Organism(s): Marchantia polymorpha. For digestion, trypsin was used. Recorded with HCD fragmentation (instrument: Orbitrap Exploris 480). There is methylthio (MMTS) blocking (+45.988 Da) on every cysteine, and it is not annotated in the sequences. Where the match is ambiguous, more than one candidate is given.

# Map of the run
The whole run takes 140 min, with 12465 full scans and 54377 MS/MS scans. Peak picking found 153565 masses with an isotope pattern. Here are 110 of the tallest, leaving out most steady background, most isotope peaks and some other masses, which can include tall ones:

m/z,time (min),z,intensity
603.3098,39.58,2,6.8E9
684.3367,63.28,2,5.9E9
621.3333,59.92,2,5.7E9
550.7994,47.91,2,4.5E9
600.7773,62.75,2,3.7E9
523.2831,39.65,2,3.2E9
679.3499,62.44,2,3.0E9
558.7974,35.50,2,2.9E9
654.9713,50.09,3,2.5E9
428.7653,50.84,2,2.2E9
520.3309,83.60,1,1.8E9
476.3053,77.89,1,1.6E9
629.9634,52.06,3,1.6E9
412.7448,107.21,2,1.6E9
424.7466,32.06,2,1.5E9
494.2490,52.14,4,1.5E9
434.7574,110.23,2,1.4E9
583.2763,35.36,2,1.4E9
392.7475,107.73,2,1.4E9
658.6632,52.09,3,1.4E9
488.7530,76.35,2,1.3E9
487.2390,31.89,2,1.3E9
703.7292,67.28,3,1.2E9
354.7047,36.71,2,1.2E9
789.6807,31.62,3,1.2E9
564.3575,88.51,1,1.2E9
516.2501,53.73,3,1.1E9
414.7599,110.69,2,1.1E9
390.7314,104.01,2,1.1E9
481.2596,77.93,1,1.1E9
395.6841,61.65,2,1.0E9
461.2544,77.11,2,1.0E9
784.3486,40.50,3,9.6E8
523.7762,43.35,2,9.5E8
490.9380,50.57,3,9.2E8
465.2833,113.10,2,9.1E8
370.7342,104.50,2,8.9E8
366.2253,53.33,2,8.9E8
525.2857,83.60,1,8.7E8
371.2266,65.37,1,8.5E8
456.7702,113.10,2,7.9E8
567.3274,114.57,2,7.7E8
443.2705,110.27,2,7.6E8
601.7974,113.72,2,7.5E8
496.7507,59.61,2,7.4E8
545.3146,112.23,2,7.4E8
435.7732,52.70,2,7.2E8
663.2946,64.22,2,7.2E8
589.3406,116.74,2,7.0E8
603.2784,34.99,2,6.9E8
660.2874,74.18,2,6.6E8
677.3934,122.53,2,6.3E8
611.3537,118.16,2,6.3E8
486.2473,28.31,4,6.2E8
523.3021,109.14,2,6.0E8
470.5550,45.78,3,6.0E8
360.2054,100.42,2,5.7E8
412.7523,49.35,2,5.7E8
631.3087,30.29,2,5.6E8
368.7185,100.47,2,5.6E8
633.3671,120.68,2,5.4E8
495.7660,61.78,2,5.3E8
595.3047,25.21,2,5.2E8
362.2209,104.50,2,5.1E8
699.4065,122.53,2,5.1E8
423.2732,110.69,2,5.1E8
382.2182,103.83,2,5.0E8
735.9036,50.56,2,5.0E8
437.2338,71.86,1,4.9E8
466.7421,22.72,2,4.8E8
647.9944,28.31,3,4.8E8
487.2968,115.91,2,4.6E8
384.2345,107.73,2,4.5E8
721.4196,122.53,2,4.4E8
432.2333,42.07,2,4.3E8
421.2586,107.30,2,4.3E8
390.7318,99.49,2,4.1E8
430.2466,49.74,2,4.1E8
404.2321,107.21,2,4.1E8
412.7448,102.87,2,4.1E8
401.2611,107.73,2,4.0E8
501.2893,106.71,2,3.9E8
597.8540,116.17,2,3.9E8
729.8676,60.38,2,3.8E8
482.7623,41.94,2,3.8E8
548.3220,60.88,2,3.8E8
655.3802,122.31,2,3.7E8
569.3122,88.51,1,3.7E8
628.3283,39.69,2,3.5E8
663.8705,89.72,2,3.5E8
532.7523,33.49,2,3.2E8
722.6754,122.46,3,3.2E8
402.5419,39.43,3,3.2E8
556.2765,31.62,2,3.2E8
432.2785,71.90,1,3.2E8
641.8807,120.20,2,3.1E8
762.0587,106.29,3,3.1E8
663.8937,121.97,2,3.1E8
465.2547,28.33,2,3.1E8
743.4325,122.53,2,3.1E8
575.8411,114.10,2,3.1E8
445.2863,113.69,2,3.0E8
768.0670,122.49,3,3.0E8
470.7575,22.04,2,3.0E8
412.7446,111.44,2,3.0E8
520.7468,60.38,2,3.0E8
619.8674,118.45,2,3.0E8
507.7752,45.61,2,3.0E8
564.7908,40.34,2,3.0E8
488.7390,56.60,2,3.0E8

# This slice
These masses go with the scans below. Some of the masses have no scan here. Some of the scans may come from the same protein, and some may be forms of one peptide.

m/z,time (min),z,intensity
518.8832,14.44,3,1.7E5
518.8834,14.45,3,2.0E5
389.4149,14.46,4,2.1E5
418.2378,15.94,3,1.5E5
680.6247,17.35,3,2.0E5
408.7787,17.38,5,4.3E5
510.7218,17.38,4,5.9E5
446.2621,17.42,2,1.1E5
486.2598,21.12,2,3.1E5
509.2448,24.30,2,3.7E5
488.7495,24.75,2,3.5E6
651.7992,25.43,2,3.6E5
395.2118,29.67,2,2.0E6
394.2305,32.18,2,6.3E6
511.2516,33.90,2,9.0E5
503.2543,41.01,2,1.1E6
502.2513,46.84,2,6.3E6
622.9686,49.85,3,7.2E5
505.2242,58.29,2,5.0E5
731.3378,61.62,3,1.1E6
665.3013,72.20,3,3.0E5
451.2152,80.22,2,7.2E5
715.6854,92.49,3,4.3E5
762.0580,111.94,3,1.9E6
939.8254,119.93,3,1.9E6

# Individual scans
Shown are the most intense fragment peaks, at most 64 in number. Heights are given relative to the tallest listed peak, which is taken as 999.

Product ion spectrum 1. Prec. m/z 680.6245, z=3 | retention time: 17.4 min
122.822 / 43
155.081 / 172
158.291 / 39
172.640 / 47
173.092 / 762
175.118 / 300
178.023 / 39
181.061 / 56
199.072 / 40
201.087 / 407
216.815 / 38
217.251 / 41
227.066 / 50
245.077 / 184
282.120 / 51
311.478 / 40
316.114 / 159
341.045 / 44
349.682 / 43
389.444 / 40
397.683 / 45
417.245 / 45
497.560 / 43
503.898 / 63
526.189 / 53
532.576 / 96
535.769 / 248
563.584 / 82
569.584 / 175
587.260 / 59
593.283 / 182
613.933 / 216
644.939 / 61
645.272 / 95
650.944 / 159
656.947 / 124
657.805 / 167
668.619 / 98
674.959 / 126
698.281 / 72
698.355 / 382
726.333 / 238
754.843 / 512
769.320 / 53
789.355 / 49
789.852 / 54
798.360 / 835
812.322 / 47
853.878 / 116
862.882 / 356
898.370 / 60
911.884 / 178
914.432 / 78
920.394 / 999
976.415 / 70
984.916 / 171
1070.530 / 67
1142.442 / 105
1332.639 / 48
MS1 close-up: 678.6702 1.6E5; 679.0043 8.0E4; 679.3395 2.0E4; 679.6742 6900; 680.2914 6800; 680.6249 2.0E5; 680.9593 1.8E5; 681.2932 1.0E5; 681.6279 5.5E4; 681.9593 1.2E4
Annotation:
- 175.118: y1
- 417.245: y3
- 698.355: y6
- 349.682: y6(2+)
- 914.432: y8
- 1070.530: y9
- 535.769: y9(2+)
- 593.283: y10(2+)
- 657.805: y11(2+)
- 726.333: y12(2+)
- 754.843: y13(2+)
- 798.360: y14(2+)
- 862.882: y15(2+)
- 920.394: y16(2+)
- 613.933: y16(3+)
- 984.916: y17(2+)
- 656.947: y17(3+)
- 201.087: b2
- 316.114: b3
- 812.322: b15(2+)
- 789.355: y14-H2O(2+)
- 789.852: y14-NH3(2+)
- 853.878: y15-H2O(2+)
- 911.884: y16-NH3(2+)
- 173.092: a2
- 227.066: internal ED-H2O
- 245.077: internal ED
- 282.120: internal SGH
Sequence: AEDESGHEDRTDSGHIER
Est. probability: 0.99
Close rivals: none close

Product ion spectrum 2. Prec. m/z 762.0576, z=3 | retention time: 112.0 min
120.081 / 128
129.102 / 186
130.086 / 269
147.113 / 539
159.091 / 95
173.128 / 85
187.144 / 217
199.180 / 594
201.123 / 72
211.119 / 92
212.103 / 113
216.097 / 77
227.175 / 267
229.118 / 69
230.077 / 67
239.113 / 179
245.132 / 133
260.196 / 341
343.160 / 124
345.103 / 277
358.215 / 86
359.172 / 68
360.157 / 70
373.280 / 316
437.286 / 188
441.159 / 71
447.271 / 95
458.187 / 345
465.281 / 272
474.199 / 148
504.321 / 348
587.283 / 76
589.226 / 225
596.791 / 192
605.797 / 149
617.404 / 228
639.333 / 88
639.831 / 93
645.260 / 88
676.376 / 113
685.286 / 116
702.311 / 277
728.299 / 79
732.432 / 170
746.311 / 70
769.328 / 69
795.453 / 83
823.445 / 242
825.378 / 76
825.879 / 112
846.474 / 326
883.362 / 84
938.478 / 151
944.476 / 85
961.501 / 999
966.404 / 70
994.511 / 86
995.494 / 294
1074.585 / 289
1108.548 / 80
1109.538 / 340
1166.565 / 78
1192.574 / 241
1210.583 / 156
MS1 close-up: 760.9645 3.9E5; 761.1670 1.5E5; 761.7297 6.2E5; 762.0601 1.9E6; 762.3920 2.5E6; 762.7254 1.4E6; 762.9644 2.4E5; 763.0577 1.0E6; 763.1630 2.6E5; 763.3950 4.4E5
Annotation: none
Sequence: no peptide assigned

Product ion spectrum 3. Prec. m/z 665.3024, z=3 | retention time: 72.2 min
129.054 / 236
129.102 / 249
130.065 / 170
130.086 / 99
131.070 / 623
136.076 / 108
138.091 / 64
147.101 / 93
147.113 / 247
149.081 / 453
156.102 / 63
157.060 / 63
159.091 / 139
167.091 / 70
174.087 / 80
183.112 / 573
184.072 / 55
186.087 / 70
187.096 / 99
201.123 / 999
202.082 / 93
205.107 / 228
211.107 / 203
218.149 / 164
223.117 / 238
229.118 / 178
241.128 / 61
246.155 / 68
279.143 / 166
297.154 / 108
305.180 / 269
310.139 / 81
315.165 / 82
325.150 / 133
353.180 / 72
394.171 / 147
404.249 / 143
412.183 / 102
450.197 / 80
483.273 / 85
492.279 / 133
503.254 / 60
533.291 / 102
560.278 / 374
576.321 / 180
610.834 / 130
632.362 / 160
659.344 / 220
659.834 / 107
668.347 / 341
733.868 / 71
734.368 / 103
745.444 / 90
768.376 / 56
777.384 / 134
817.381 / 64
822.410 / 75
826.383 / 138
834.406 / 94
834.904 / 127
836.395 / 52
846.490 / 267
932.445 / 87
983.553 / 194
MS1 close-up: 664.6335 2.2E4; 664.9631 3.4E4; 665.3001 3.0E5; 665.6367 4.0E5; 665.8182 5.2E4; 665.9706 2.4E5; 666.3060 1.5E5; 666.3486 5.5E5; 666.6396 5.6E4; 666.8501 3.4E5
Annotation:
- 147.113: y1
- 218.149: y2
- 305.180: y3
- 404.249: y4
- 533.291: y5
- 632.362: y6
- 745.444: y7
- 846.490: y8
- 983.553: y9
- 492.279: y9(2+)
- 576.321: y11(2+)
- 229.118: b2
- 129.102: y1-H2O
- 130.086: y1-NH3
- 483.273: y9-H2O(2+)
- 610.834: y12-H3PO4(2+)
- 668.347: y13-H3PO4(2+)
- 733.868: y14-H3PO4(2+)
- 777.384: y15-H3PO4(2+)
- 834.406: y16-H3PO4(2+)
- 211.107: b2-H2O
- 325.150: b3-H2O
- 412.183: b4-H2O
- 201.123: a2
- 315.165: a3
- 174.087: internal NS-CO
- 184.072: internal NS-H2O
- 202.082: internal NS
- 734.368: y14-H3PO4(2+) M+1
- 834.904: y16-H3PO4(2+) M+1
Sequence: EVNSMDS[+79.9663]PAHTIVEVSAK
Est. probability: 0.99
Close rivals: none close

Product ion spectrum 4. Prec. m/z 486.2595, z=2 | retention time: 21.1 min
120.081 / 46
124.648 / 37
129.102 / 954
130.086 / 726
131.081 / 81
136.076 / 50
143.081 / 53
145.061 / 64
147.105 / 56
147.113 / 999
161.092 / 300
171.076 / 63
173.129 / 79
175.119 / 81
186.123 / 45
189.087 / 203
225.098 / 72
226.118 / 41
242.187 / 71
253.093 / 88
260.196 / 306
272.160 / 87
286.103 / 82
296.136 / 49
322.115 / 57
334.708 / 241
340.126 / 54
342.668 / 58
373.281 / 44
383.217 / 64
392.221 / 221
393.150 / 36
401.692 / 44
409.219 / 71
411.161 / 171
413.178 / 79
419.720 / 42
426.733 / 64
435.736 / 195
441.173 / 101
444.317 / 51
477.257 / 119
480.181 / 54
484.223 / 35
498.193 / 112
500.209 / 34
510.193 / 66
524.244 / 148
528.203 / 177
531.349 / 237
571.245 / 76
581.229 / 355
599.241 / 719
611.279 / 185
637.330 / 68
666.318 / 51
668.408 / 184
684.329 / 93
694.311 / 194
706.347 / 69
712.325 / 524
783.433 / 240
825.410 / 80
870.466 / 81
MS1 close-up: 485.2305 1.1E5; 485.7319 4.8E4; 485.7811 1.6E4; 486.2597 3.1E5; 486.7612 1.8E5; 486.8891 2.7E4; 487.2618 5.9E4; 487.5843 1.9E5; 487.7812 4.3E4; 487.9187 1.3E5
Annotation:
- 147.113: y1
- 260.196: y2
- 373.281: y3
- 444.317: y4
- 531.349: y5
- 668.408: y6
- 334.708: y6(2+)
- 783.433: y7
- 392.221: y7(2+)
- 870.466: y8
- 435.736: y8(2+)
- 189.087: b2
- 441.173: b4
- 528.203: b5
- 599.241: b6
- 712.325: b7
- 825.410: b8
- 129.102: y1-H2O
- 130.086: y1-NH3
- 242.187: y2-H2O
- 383.217: y7-H2O(2+)
- 426.733: y8-H2O(2+)
- 171.076: b2-H2O
- 286.103: b3-H2O
- 510.193: b5-H2O
- 581.229: b6-H2O
- 694.311: b7-H2O
- 161.092: a2
- 413.178: a4
- 500.209: a5
- 571.245: a6
- 684.329: a7
- 477.257: parent-H2O(2+)
- 225.098: internal HS
- 253.093: internal DH
- 272.160: internal SAI
- 296.136: internal HSA
- 322.115: internal SDH-H2O
- 340.126: internal SDH
- 409.219: internal HSAI
- 411.161: internal DHSA
Sequence: TSDHSAILK
Est. probability: 0.99
Close rivals: none close

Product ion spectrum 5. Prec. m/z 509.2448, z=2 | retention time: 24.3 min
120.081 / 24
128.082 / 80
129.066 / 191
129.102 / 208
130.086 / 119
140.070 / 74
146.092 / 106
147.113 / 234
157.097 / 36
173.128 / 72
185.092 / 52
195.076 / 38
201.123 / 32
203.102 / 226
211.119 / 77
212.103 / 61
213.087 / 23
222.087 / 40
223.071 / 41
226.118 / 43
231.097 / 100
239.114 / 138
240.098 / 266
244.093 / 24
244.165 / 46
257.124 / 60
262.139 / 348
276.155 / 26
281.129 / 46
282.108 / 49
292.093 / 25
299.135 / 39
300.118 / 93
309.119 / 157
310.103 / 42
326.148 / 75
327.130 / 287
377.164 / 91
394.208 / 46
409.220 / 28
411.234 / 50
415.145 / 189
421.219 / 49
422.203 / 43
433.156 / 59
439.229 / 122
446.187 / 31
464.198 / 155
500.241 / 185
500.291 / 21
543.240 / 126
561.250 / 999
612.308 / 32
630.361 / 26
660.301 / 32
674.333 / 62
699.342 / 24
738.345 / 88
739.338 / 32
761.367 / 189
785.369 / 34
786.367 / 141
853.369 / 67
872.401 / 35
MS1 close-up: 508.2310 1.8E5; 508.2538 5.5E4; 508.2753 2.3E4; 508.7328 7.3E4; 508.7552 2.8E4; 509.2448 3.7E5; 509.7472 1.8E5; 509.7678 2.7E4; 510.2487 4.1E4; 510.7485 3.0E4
Annotation:
- 147.113: y1
- 262.139: y2
- 377.164: y3
- 464.198: y4
- 561.250: y5
- 281.129: y5(2+)
- 674.333: y6
- 761.367: y7
- 257.124: b2
- 129.102: y1-H2O
- 130.086: y1-NH3
- 446.187: y4-H2O
- 543.240: y5-H2O
- 872.401: y8-NH3
- 239.114: b2-H2O
- 240.098: b2-NH3
- 326.148: b3-H2O
- 327.130: b3-NH3
- 439.229: b4-H2O
- 738.345: b7-H2O
- 853.369: b8-H2O
- 500.241: parent-H2O(2+)
- 157.097: internal PS-CO
- 173.128: internal SL-CO
- 185.092: internal PS
- 201.123: internal SL
- 282.108: internal PSD-H2O
- 300.118: internal PSD
- 415.145: internal PSDD
Sequence: QQSLPSDDK
Est. probability: 0.99
Close rivals: none close

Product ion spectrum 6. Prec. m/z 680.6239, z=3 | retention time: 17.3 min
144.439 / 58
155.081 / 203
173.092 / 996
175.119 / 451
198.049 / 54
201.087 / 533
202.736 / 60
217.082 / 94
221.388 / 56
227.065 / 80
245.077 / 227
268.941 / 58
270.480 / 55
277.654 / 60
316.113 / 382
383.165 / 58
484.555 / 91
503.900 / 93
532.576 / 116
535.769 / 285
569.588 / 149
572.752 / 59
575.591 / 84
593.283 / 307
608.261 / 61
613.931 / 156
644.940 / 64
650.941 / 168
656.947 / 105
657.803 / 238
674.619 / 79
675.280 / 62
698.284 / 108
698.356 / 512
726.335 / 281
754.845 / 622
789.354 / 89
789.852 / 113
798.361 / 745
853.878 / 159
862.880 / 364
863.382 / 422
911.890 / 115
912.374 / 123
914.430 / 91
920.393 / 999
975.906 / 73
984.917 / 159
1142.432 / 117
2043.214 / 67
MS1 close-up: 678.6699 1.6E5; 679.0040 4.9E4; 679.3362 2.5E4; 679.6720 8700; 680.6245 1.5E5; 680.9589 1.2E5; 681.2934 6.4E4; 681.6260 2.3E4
Same precursor as scan 1 and at about the same time. Shared peaks include that scan's y12(2+), y13(2+), y14(2+), y15(2+), y16(2+), y16(3+), y17(2+) and y17(3+).
Annotation:
- 175.119: y1
- 277.654: y4(2+)
- 698.356: y6
- 914.430: y8
- 535.769: y9(2+)
- 593.283: y10(2+)
- 657.803: y11(2+)
- 726.335: y12(2+)
- 754.845: y13(2+)
- 798.361: y14(2+)
- 862.880: y15(2+)
- 575.591: y15(3+)
- 920.393: y16(2+)
- 613.931: y16(3+)
- 984.917: y17(2+)
- 656.947: y17(3+)
- 201.087: b2
- 316.113: b3
- 789.354: y14-H2O(2+)
- 789.852: y14-NH3(2+)
- 853.878: y15-H2O(2+)
- 975.906: y17-H2O(2+)
- 173.092: a2
- 674.619: parent-H2O(3+)
- 217.082: internal ES
- 227.065: internal ED-H2O
- 245.077: internal ED
- 863.382: y15(2+) M+1
Sequence: AEDESGHEDRTDSGHIER
Est. probability: 0.99
Close rivals: none close

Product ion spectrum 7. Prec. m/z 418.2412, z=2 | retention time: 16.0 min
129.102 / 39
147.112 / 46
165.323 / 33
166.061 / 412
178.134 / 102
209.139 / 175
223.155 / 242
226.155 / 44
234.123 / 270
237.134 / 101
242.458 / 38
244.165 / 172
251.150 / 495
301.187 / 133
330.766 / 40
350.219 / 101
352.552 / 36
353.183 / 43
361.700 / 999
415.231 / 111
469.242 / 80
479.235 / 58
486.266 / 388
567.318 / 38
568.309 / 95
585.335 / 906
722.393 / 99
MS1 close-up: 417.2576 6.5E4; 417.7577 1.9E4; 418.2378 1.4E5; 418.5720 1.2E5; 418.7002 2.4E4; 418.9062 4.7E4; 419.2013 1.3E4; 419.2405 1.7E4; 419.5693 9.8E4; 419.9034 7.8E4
Annotation:
- 147.112: y1
- 244.165: y2
- 301.187: y3
- 415.231: y4
- 486.266: y5
- 585.335: y6
- 722.393: y7
- 361.700: y7(2+)
- 251.150: b2
- 350.219: b3
- 129.102: y1-H2O
- 226.155: y2-H2O
- 469.242: y5-NH3
- 568.309: y6-NH3
- 353.183: y7-NH3(2+)
- 223.155: a2
- 209.139: internal HV-CO
- 237.134: internal HV
Sequence: LHVANGPK
Est. probability: 0.99
Close rivals: none close

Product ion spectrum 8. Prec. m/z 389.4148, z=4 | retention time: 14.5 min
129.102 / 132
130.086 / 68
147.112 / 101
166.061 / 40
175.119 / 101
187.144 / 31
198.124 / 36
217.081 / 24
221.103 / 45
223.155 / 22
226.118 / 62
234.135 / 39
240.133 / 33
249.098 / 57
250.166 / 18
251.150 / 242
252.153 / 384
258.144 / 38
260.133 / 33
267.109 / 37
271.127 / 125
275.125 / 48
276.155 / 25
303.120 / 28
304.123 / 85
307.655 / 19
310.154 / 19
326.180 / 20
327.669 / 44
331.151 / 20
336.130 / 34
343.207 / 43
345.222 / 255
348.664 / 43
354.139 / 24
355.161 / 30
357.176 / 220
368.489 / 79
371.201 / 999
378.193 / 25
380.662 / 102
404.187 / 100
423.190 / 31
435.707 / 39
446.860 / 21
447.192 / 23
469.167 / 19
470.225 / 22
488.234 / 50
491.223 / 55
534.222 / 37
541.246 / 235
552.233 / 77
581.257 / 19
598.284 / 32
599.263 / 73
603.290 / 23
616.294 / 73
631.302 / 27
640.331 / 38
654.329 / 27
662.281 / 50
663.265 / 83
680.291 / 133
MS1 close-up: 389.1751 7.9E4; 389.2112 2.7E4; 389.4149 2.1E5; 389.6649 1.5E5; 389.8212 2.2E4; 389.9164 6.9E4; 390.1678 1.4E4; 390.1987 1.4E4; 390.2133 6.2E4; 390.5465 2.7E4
Annotation:
- 175.119: y1
- 404.187: y3
- 541.246: y4
- 271.127: y4(2+)
- 654.329: y5
- 327.669: y5(2+)
- 378.193: y6(2+)
- 435.707: y7(2+)
- 446.860: y11(3+)
- 217.081: b2
- 354.139: b3
- 491.223: y8-H2O(2+)
- 336.130: b3-H2O
- 447.192: y11(3+) M+1
Sequence: SEHSDEDTIHNDR
Est. probability: 0.99
Close rivals: none close

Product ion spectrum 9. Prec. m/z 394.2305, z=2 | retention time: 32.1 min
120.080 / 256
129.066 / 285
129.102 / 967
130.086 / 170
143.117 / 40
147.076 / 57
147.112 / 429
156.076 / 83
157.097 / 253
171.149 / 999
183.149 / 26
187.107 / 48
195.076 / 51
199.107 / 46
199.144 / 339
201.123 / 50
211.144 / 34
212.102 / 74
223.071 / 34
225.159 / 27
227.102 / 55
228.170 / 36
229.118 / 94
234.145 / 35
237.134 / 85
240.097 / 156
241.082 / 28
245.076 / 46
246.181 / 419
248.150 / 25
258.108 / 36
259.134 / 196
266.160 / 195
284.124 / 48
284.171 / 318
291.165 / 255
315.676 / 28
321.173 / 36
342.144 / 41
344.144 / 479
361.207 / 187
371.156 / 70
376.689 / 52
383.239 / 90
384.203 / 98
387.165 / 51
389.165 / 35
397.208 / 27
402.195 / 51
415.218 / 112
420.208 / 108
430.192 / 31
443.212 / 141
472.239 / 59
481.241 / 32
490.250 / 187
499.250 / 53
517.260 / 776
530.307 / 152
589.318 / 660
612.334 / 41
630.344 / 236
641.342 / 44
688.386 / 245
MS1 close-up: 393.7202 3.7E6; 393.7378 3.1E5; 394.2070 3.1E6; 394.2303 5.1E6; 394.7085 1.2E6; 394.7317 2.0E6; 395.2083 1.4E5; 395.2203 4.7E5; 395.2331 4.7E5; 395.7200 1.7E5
Annotation:
- 147.112: y1
- 246.181: y2
- 361.207: y3
- 490.250: y4
- 589.318: y5
- 688.386: y6
- 199.144: b2
- 641.342: b6
- 129.102: y1-H2O
- 130.086: y1-NH3
- 228.170: y2-H2O
- 472.239: y4-H2O
- 171.149: a2
- 344.144: internal VED
- 443.212: internal VVED
Sequence: VVVEDVK
Est. probability: 0.99
Close rivals: none close

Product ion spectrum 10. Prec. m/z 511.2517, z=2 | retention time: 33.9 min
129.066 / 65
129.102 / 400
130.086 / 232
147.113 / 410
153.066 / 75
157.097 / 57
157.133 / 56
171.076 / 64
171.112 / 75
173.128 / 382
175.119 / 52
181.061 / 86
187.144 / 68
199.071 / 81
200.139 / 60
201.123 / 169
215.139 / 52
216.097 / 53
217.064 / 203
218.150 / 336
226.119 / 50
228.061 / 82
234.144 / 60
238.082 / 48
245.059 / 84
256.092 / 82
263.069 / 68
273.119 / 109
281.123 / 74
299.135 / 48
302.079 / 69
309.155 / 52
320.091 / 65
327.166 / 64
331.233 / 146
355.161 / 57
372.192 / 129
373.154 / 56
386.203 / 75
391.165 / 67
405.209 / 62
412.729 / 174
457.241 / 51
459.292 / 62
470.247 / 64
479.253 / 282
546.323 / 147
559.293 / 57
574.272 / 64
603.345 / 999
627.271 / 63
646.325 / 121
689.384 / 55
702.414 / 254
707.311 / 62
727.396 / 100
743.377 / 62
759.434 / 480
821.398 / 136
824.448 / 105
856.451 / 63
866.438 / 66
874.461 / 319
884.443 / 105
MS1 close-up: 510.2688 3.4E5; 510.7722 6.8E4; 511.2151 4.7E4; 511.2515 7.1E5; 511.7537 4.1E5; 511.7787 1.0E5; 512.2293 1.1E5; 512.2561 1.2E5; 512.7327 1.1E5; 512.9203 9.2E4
Annotation:
- 147.113: y1
- 218.150: y2
- 331.233: y3
- 459.292: y4
- 546.323: y5
- 603.345: y6
- 702.414: y7
- 759.434: y8
- 874.461: y9
- 263.069: b2
- 320.091: b3
- 129.102: y1-H2O
- 130.086: y1-NH3
- 200.139: y2-H2O
- 201.123: y2-NH3
- 856.451: y9-H2O
- 199.071: b2-CH4SO
- 245.059: b2-H2O
- 256.092: b3-CH4SO
- 302.079: b3-H2O
- 355.161: b4-CH4SO
- 627.271: b7-CH4SO
- 479.253: parent-CH4SO(2+)
- 157.097: internal GV
- 216.097: internal SQ
- 273.119: internal GSQ
- 386.203: internal GSQL
Sequence: M[+15.9949]N[+0.9840]GVGSQLAK
Est. probability: 0.99
Close rivals: none close

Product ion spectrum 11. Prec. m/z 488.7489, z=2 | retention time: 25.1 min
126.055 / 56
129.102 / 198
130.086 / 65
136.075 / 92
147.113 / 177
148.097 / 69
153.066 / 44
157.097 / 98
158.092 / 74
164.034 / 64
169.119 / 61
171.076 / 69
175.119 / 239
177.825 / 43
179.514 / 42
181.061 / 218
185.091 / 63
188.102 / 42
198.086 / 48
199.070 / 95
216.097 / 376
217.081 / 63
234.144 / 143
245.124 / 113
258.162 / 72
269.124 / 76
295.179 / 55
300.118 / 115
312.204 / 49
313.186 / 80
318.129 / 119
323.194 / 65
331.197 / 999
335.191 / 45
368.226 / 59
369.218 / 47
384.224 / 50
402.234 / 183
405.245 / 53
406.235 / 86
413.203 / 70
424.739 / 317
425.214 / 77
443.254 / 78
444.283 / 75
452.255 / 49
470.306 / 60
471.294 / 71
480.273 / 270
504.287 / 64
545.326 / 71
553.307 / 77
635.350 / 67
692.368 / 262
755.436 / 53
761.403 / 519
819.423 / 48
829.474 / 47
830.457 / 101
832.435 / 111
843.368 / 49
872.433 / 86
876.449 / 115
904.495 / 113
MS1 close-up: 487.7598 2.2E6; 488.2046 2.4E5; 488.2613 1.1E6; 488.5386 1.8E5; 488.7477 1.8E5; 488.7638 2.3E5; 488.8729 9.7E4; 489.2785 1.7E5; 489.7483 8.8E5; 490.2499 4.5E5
Annotation:
- 147.113: y1
- 234.144: y2
- 331.197: y3
- 444.283: y4
- 545.326: y5
- 761.403: y7
- 216.097: b2
- 129.102: y1-H2O
- 130.086: y1-NH3
- 313.186: y3-H2O
- 872.433: y8-NH3
- 198.086: b2-H2O
- 199.070: b2-NH3
- 188.102: a2
- 300.118: internal SET-H2O
- 318.129: internal SET
Sequence: SQSETLPSK
Est. probability: 0.99
Close rivals: none close

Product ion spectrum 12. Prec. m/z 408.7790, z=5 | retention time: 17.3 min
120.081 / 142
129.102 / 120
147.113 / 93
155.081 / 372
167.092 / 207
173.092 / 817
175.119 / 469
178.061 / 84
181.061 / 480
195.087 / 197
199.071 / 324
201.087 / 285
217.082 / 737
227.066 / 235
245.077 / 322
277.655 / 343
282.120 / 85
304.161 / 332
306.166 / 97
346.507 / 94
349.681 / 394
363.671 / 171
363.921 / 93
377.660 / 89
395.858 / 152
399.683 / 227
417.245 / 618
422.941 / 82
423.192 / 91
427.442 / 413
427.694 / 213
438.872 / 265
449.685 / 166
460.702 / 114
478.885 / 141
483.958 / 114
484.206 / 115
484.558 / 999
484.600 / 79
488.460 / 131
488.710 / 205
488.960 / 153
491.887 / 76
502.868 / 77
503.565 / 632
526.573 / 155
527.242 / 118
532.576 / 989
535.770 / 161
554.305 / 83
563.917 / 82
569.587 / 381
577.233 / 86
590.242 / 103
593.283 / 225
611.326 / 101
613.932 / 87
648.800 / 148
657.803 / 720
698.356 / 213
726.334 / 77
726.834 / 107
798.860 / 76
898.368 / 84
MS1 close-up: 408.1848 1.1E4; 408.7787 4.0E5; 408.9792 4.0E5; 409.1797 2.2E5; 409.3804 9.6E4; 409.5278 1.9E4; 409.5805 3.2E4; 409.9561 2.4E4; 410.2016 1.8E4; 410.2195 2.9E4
Same neutral mass as scan 1, at another charge and at about the same time. Shared peaks include that scan's y3, y6, y6(2+), y9(2+), y10(2+), y11(2+), y12(2+) and y16(3+).
Annotation:
- 175.119: y1
- 304.161: y2
- 417.245: y3
- 554.305: y4
- 277.655: y4(2+)
- 611.326: y5
- 306.166: y5(2+)
- 698.356: y6
- 349.681: y6(2+)
- 535.770: y9(2+)
- 593.283: y10(2+)
- 395.858: y10(3+)
- 657.803: y11(2+)
- 438.872: y11(3+)
- 726.334: y12(2+)
- 484.558: y12(3+)
- 503.565: y13(3+)
- 532.576: y14(3+)
- 613.932: y16(3+)
- 201.087: b2
- 648.800: y11-H2O(2+)
- 173.092: a2
- 167.092: internal GH-CO
- 195.087: internal GH
- 199.071: internal ES-H2O
- 217.082: internal ES
- 227.066: internal ED-H2O
- 245.077: internal ED
- 282.120: internal SGH
- 726.834: y12(2+) M+1
Sequence: AEDESGHEDRTDSGHIER
Est. probability: 0.99
Close rivals: none close

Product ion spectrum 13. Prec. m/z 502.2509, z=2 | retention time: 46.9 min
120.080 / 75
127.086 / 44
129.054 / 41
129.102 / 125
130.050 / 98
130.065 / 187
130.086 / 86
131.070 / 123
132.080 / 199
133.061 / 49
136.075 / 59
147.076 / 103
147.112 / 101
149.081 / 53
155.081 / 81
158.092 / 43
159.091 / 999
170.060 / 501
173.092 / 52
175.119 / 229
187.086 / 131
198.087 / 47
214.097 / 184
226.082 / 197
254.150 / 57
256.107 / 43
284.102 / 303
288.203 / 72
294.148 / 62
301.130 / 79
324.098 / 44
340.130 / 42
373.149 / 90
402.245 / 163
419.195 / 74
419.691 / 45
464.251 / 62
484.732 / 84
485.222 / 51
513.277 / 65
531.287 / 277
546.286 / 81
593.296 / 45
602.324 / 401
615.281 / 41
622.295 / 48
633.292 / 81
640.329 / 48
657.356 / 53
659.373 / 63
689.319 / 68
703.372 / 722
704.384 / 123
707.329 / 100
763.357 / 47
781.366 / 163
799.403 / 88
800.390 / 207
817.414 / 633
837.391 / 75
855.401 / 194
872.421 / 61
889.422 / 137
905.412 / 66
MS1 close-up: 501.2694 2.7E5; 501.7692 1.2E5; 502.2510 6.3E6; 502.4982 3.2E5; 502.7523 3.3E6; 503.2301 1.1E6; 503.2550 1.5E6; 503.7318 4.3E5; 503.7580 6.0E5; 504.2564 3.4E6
Annotation:
- 175.119: y1
- 288.203: y2
- 402.245: y3
- 531.287: y4
- 602.324: y5
- 703.372: y6
- 817.414: y7
- 301.130: b2
- 158.092: y1-NH3
- 513.277: y4-H2O
- 799.403: y7-H2O
- 800.390: y7-NH3
- 284.102: b2-NH3
- 155.081: internal TA-H2O
- 173.092: internal TA
- 159.091: Imm-W
Sequence: WNTAENLR
Est. probability: 0.99
Close rivals: none close

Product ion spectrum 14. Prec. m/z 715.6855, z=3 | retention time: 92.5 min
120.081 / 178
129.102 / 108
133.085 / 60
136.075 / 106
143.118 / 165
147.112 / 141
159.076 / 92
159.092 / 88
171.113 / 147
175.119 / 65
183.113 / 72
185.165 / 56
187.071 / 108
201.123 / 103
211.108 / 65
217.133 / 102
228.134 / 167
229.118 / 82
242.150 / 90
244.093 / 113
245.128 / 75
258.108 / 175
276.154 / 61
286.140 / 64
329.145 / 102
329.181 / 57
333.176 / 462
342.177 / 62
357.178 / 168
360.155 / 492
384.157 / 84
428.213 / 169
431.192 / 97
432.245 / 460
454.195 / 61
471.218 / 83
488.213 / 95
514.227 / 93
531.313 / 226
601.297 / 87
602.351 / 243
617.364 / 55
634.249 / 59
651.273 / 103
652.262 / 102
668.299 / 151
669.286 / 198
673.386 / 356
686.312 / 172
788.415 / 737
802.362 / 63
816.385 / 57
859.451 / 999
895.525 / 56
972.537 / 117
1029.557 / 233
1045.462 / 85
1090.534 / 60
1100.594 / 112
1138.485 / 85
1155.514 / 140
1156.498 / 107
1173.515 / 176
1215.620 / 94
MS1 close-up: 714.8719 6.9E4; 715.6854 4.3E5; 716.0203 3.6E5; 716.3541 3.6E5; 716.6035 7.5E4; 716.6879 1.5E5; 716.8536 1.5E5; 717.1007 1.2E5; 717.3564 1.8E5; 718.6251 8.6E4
Annotation:
- 147.112: y1
- 276.154: y2
- 333.176: y3
- 432.245: y4
- 531.313: y5
- 602.351: y6
- 673.386: y7
- 788.415: y8
- 859.451: y9
- 972.537: y10
- 1029.557: y11
- 1100.594: y12
- 1215.620: y13
- 228.134: b2
- 342.177: b3
- 471.218: b4
- 686.312: b7
- 1045.462: b10
- 1173.515: b12
- 129.102: y1-H2O
- 211.108: b2-NH3
- 454.195: b4-NH3
- 668.299: b7-H2O
- 669.286: b7-NH3
- 1155.514: b12-H2O
- 1156.498: b12-NH3
- 143.118: internal GL-CO
- 159.076: internal GT
- 171.113: internal GL
- 187.071: internal EG
- 217.133: internal PF-CO
- 242.150: internal AGL
- 244.093: internal NE
- 245.128: internal PF
- 258.108: internal ADA
- 286.140: internal VGE
- 329.145: internal ADAA
- 357.178: internal DAGL
- 360.155: internal PFD
- 431.192: internal PFDA
- 488.213: internal PFDAG
- 601.297: internal PFDAGL
- 120.081: Imm-F
Sequence: LNNEGGTPFDAGLADAAVVGEK
Est. probability: 0.99
Close rivals: none close

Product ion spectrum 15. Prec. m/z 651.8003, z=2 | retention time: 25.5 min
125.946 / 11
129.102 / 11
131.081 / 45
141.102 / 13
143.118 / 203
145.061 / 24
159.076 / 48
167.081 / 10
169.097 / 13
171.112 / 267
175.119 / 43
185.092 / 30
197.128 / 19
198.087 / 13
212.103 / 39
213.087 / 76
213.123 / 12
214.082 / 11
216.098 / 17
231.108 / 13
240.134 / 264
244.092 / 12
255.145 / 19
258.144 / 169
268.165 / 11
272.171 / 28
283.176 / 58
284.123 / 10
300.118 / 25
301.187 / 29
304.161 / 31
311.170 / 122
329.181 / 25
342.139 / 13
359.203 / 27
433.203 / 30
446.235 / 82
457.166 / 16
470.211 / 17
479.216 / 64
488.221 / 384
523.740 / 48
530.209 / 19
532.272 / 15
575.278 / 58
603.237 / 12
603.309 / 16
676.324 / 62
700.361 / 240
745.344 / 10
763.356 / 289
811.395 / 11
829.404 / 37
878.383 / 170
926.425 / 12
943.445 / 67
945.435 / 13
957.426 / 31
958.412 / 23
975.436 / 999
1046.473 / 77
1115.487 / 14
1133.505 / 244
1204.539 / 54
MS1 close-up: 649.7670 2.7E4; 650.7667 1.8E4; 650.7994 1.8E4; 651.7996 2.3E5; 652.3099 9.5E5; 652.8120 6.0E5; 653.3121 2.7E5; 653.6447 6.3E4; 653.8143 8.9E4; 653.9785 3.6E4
Annotation:
- 175.119: y1
- 304.161: y2
- 433.203: y3
- 532.272: y4
- 603.309: y5
- 700.361: y6
- 829.404: y7
- 943.445: y8
- 145.061: b2
- 603.237: b6
- 811.395: y7-H2O
- 926.425: y8-NH3
- 214.082: b3-H2O
- 342.139: b4-H2O
- 457.166: b5-NH3
Sequence: SGSQNEPAVEER
Est. probability: 0.90
Close rivals: none close

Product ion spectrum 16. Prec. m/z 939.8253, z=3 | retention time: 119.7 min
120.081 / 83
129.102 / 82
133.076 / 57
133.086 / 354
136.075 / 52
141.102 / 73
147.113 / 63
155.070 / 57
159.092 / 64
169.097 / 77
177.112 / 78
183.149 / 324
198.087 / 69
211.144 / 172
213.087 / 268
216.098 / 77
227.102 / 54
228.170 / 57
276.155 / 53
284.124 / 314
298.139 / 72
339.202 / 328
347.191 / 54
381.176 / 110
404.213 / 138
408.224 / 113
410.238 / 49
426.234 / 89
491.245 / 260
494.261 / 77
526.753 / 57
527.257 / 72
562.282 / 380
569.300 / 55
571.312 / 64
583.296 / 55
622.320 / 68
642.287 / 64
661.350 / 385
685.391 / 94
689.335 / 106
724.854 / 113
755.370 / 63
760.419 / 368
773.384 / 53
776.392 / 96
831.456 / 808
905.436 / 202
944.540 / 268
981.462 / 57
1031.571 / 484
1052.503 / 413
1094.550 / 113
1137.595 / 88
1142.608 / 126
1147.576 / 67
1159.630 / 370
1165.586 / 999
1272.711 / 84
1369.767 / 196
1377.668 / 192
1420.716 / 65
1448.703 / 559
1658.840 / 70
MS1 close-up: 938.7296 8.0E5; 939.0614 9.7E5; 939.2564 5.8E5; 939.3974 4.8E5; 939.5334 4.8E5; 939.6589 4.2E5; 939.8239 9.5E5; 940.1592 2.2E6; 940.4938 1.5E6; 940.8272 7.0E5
Annotation:
- 147.113: y1
- 276.155: y2
- 347.191: y3
- 404.213: y4
- 491.245: y5
- 562.282: y6
- 661.350: y7
- 760.419: y8
- 831.456: y9
- 944.540: y10
- 1031.571: y11
- 1159.630: y12
- 1272.711: y13
- 1369.767: y14
- 685.391: y14(2+)
- 1147.576: y22(2+)
- 169.097: b2
- 298.139: b3
- 776.392: b7
- 905.436: b8
- 1052.503: b9
- 526.753: b9(2+)
- 1165.586: b10
- 583.296: b10(2+)
- 1377.668: b12
- 689.335: b12(2+)
- 1448.703: b13
- 724.854: b13(2+)
- 773.384: b14(2+)
- 1658.840: b15
- 129.102: y1-H2O
- 1142.608: y12-NH3
- 571.312: y12-H2O(2+)
- 141.102: a2
- 1137.595: a10
- 1420.716: a13
- 183.149: internal LP-CO
- 198.087: internal QS-H2O
- 211.144: internal LP
- 213.087: internal PD
- 216.098: internal QS
- 227.102: internal PE
- 284.124: internal PDA
- 339.202: internal PIQ
- 381.176: internal PDAP
- 410.238: internal APIQ
- 426.234: internal PIQS
- 494.261: internal PDAPI
- 527.257: internal HEFL
- 622.320: internal PDAPIQ
- 120.081: Imm-F
Sequence: APEILDHEFLPDAPIQSIAVVASGAEK
Est. probability: 0.99
Close rivals: none close

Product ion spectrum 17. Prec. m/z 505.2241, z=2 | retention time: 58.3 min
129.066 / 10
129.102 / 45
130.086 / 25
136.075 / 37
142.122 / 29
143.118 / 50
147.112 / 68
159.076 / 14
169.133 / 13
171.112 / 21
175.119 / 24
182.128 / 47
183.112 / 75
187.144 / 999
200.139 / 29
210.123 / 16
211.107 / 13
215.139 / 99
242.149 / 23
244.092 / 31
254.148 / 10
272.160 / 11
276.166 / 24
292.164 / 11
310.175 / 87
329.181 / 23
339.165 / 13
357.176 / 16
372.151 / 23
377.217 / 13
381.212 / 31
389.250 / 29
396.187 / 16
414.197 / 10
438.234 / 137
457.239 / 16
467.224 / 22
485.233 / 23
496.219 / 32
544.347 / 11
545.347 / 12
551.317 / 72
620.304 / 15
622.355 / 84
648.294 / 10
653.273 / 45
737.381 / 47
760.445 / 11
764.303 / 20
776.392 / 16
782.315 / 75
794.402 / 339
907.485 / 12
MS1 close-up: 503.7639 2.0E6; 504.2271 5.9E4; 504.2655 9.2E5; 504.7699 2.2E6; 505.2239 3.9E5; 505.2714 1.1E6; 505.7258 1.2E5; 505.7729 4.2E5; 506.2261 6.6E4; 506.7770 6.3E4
Annotation:
- 175.119: y1
- 276.166: y2
- 389.250: y3
- 653.273: y5
- 782.315: y6
- 357.176: b3
- 764.303: y6-H2O
- 210.123: b2-H2O
- 211.107: b2-NH3
- 339.165: b3-H2O
- 200.139: a2
- 329.181: a3
- 496.219: parent-H2O(2+)
Sequence: QVECDITR
Est. probability: 0.90
Close rivals: none close

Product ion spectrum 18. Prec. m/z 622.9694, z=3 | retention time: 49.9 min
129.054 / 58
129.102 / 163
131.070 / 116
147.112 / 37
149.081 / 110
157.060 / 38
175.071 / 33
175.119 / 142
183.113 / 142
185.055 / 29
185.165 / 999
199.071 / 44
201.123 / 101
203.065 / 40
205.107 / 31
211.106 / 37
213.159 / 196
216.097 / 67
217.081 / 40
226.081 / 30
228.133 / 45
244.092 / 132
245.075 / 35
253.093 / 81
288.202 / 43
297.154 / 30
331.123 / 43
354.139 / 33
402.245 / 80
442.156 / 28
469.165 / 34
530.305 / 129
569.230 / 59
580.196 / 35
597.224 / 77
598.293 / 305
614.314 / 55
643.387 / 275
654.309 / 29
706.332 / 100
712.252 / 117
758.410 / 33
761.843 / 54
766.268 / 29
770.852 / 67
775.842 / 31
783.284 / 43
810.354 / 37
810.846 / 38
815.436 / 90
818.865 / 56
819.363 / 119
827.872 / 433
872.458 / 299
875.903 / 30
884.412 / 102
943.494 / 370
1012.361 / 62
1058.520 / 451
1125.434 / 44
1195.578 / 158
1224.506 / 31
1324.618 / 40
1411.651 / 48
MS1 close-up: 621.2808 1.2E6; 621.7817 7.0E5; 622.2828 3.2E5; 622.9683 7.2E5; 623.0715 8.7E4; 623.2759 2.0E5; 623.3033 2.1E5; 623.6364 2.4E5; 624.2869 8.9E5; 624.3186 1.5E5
Annotation:
- 175.119: y1
- 288.202: y2
- 402.245: y3
- 530.305: y4
- 643.387: y5
- 758.410: y6
- 815.436: y7
- 872.458: y8
- 943.494: y9
- 1058.520: y10
- 1195.578: y11
- 598.293: y11(2+)
- 1324.618: y12
- 1411.651: y13
- 706.332: y13(2+)
- 770.852: y14(2+)
- 827.872: y15(2+)
- 884.412: y16(2+)
- 213.159: b2
- 1224.506: b12
- 761.843: y14-H2O(2+)
- 818.865: y15-H2O(2+)
- 819.363: y15-NH3(2+)
- 875.903: y16-NH3(2+)
- 654.309: b6-H2O
- 185.165: a2
- 199.071: internal ES-H2O
- 216.097: internal NE-CO
- 217.081: internal ES
- 226.081: internal NE-H2O
- 228.133: internal IN
- 244.092: internal NE
- 253.093: internal HD
- 331.123: internal NES
- 354.139: internal SEH
- 469.165: internal SEHD
Sequence: VINESEHDAGGDIQNLR
Est. probability: 0.99
Close rivals: none close

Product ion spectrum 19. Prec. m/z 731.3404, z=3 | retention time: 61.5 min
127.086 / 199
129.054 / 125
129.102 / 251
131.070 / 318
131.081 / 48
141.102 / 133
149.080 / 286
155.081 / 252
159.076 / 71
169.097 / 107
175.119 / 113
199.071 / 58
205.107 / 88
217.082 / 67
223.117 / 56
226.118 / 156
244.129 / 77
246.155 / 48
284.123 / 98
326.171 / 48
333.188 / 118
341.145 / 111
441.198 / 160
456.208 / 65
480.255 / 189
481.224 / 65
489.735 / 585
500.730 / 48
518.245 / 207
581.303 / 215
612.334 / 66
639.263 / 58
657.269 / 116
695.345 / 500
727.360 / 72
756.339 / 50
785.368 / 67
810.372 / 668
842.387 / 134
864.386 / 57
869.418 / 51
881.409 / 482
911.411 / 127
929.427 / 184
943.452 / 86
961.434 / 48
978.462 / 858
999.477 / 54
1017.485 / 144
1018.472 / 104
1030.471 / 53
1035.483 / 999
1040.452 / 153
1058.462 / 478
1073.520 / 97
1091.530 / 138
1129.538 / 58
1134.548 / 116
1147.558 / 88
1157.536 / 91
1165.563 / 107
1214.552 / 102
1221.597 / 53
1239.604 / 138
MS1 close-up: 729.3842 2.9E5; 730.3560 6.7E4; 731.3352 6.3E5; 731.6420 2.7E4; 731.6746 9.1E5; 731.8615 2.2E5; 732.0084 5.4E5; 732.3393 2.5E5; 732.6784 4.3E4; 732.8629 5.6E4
Annotation:
- 175.119: y1
- 246.155: y2
- 333.188: y3
- 480.255: y4
- 581.303: y5
- 695.345: y6
- 810.372: y7
- 881.409: y8
- 978.462: y9
- 489.735: y9(2+)
- 1035.483: y10
- 518.245: y10(2+)
- 1134.548: y11
- 159.076: b2
- 612.334: b6
- 727.360: b7
- 842.387: b8
- 929.427: b9
- 1058.462: b10
- 1157.536: b11
- 1214.552: b12
- 864.386: y8-NH3
- 961.434: y9-NH3
- 481.224: y9-NH3(2+)
- 911.411: b9-H2O
- 456.208: b9-H2O(2+)
- 1040.452: b10-H2O
- 131.081: a2
- 1030.471: a10
- 1129.538: a11
- 127.086: internal GP-CO
- 141.102: internal PA-CO
- 155.081: internal GP
- 169.097: internal PA
- 199.071: internal TD-H2O
- 217.082: internal TD
- 226.118: internal GPA
- 244.129: internal DK
- 284.123: internal PAD
- 326.171: internal PLD
- 341.145: internal GPAD
- 441.198: internal PLDD
- 657.269: internal PLDDSE
Sequence: GTDKPLDDSEVGPADNTFSAR
Est. probability: 0.99
Close rivals: none close

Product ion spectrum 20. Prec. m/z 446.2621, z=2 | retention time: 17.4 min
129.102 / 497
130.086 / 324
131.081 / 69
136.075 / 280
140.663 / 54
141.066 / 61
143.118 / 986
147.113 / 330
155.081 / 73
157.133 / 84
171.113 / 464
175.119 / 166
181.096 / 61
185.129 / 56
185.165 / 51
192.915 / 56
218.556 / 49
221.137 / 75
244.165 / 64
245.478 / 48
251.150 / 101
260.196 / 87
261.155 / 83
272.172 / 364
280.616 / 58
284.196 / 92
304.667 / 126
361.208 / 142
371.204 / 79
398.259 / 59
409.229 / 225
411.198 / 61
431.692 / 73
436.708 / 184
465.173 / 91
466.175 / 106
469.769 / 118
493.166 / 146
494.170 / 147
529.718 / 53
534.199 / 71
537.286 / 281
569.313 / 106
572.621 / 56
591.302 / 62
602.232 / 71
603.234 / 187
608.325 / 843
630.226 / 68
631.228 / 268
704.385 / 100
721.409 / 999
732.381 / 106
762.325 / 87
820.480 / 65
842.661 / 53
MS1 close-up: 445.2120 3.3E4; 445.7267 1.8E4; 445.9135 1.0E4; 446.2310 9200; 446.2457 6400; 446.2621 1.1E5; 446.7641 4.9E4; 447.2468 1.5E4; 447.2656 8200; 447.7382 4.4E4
Annotation:
- 175.119: y1
- 272.172: y2
- 409.229: y3
- 537.286: y4
- 608.325: y5
- 304.667: y5(2+)
- 721.409: y6
- 361.208: y6(2+)
- 820.480: y7
- 171.113: b2
- 284.196: b3
- 591.302: y5-NH3
- 704.385: y6-NH3
- 143.118: a2
- 157.133: internal LA-CO
- 185.129: internal LA
Sequence: AVLAQHPR
Est. probability: 0.99
Close rivals: none close

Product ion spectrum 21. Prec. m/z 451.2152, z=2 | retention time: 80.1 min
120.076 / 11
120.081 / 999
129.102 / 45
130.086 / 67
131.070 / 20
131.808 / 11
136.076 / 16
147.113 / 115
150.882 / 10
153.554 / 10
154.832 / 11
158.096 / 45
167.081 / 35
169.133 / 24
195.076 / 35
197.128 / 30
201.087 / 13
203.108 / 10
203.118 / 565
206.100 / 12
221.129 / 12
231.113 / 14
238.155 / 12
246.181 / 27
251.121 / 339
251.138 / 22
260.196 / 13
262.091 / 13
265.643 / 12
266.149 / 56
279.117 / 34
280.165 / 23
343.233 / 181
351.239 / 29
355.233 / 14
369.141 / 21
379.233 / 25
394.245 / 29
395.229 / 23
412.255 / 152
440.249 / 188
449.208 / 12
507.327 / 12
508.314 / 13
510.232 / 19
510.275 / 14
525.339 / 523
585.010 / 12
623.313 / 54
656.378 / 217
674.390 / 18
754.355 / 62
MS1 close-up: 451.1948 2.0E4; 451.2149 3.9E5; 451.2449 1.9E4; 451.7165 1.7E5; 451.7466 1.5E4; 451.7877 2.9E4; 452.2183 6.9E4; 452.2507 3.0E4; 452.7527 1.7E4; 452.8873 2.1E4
Annotation:
- 147.113: y1
- 246.181: y2
- 343.233: y3
- 510.232: y4
- 623.313: y5
- 754.355: y6
- 279.117: b2
- 129.102: y1-H2O
- 130.086: y1-NH3
- 412.255: y4-H3PO4
- 525.339: y5-H3PO4
- 656.378: y6-H3PO4
- 251.121: a2
- 169.133: internal PV-CO
- 197.128: internal PV
- 120.081: Imm-F
Sequence: FMLS[+79.9663]PVK
Est. probability: 0.99
Close rivals: none close

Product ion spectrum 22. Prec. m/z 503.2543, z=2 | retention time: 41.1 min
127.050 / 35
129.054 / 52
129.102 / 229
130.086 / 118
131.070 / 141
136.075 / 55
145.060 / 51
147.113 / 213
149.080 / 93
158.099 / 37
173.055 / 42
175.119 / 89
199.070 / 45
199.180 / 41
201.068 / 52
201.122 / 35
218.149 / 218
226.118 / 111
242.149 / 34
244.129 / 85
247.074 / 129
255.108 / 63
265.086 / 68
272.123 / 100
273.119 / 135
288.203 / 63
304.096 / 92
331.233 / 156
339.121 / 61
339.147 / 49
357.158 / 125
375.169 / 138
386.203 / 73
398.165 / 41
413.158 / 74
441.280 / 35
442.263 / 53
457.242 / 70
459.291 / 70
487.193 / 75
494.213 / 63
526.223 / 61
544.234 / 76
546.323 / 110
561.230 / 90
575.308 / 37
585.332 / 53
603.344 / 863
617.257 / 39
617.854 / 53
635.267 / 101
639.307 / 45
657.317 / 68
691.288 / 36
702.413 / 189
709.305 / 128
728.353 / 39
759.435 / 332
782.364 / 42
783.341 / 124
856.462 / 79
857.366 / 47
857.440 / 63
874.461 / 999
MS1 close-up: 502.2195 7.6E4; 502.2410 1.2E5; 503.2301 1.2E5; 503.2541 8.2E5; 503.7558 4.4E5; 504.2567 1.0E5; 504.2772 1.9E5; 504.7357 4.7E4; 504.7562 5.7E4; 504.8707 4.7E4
Against scan 10, the neutral mass is about 15.99 Da lighter. The peaks in common include that scan's y2, y3, y4, y5, y6, y7, y8 and y9. Shifted by that mass: scan 10's b2 to 247.074, b3 to 304.096.
Annotation:
- 147.113: y1
- 218.149: y2
- 331.233: y3
- 459.291: y4
- 546.323: y5
- 603.344: y6
- 702.413: y7
- 759.435: y8
- 874.461: y9
- 247.074: b2
- 304.096: b3
- 129.102: y1-H2O
- 130.086: y1-NH3
- 201.122: y2-NH3
- 441.280: y4-H2O
- 442.263: y4-NH3
- 585.332: y6-H2O
- 857.440: y9-NH3
- 127.050: internal GS-H2O
- 145.060: internal GS
- 173.055: internal N[+0.9840]G
- 226.118: internal VGS-H2O
- 242.149: internal QL
- 244.129: internal VGS
- 255.108: internal GSQ-H2O
- 272.123: internal N[+0.9840]GV
- 273.119: internal GSQ
- 386.203: internal GSQL
Sequence: MN[+0.9840]GVGSQLAK
Est. probability: 0.99
Close rivals: none close

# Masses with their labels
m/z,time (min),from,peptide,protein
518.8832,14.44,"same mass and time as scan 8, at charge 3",SEHSDEDTIHNDR,PPM-type phosphatase domain-containing protein (A0AAF6AKE4)
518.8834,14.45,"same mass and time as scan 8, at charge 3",SEHSDEDTIHNDR,PPM-type phosphatase domain-containing protein (A0AAF6AKE4)
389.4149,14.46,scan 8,SEHSDEDTIHNDR,PPM-type phosphatase domain-containing protein (A0AAF6AKE4)
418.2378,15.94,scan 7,LHVANGPK,Uncharacterized protein (A0A176VRJ9)
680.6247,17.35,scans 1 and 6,AEDESGHEDRTDSGHIER,Uncharacterized protein (A0A176VRJ9)
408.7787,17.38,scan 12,AEDESGHEDRTDSGHIER,Uncharacterized protein (A0A176VRJ9)
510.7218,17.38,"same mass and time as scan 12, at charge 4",AEDESGHEDRTDSGHIER,Uncharacterized protein (A0A176VRJ9)
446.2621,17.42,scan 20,AVLAQHPR,PPM-type phosphatase domain-containing protein (A0AAF6AKE4)
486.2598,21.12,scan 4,TSDHSAILK,PPM-type phosphatase domain-containing protein (A0AAF6AKE4)
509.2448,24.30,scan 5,QQSLPSDDK,Uncharacterized protein (A0A176VRJ9)
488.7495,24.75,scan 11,SQSETLPSK,Uncharacterized protein (A0A176VRJ9)
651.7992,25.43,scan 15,SGSQNEPAVEER,Uncharacterized protein (A0A176VRJ9)
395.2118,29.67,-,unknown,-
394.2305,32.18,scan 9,VVVEDVK,Uncharacterized protein (A0A176VRJ9)
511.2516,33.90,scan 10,M[+15.9949]N[+0.9840]GVGSQLAK,Uncharacterized protein (A0A176VRJ9)
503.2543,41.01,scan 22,MN[+0.9840]GVGSQLAK,Uncharacterized protein (A0A176VRJ9)
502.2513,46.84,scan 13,WNTAENLR,Uncharacterized protein (A0A176VRJ9)
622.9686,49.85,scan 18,VINESEHDAGGDIQNLR,PPM-type phosphatase domain-containing protein (A0AAF6AKE4)
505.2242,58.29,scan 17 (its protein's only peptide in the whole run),QVECDITR,Malectin-like domain-containing protein (A0A176W6H4) (rests on one peptide)
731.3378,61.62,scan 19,GTDKPLDDSEVGPADNTFSAR,Uncharacterized protein (A0A176VRJ9)
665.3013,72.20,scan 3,EVNSMDS[+79.9663]PAHTIVEVSAK,Uncharacterized protein (A0A176VRJ9)
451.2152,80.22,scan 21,FMLS[+79.9663]PVK,Uncharacterized protein (A0A176VRJ9)
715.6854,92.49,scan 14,LNNEGGTPFDAGLADAAVVGEK,Uncharacterized protein (A0A176VRJ9)
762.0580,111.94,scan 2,unknown,-
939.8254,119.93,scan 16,APEILDHEFLPDAPIQSIAVVASGAEK,Uncharacterized protein (A0A176VRJ9)

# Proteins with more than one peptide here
- Scans 1, 3, 5, 6, 7, 9, 10, 11, 12, 13, 14, 15, 16, 19, 21 and 22: 13 peptides of Uncharacterized protein (AXG93_938s1040, A0A176VRJ9). These scans cover residues 2618-2626, 2644-2664, 2678-2704, 2712-2729, 2821-2828, 2833-2840, 2845-2853, 2929-2960, 2977-2988, 3103-3109 and 3119-3143 of its 3161 residues.
- Scans 4, 8, 18 and 20: 4 peptides of PPM-type phosphatase domain-containing protein (Mp_1g01520, A0AAF6AKE4). These scans cover residues 479-495, 671-679, 733-740 and 826-838 of its 1037 residues.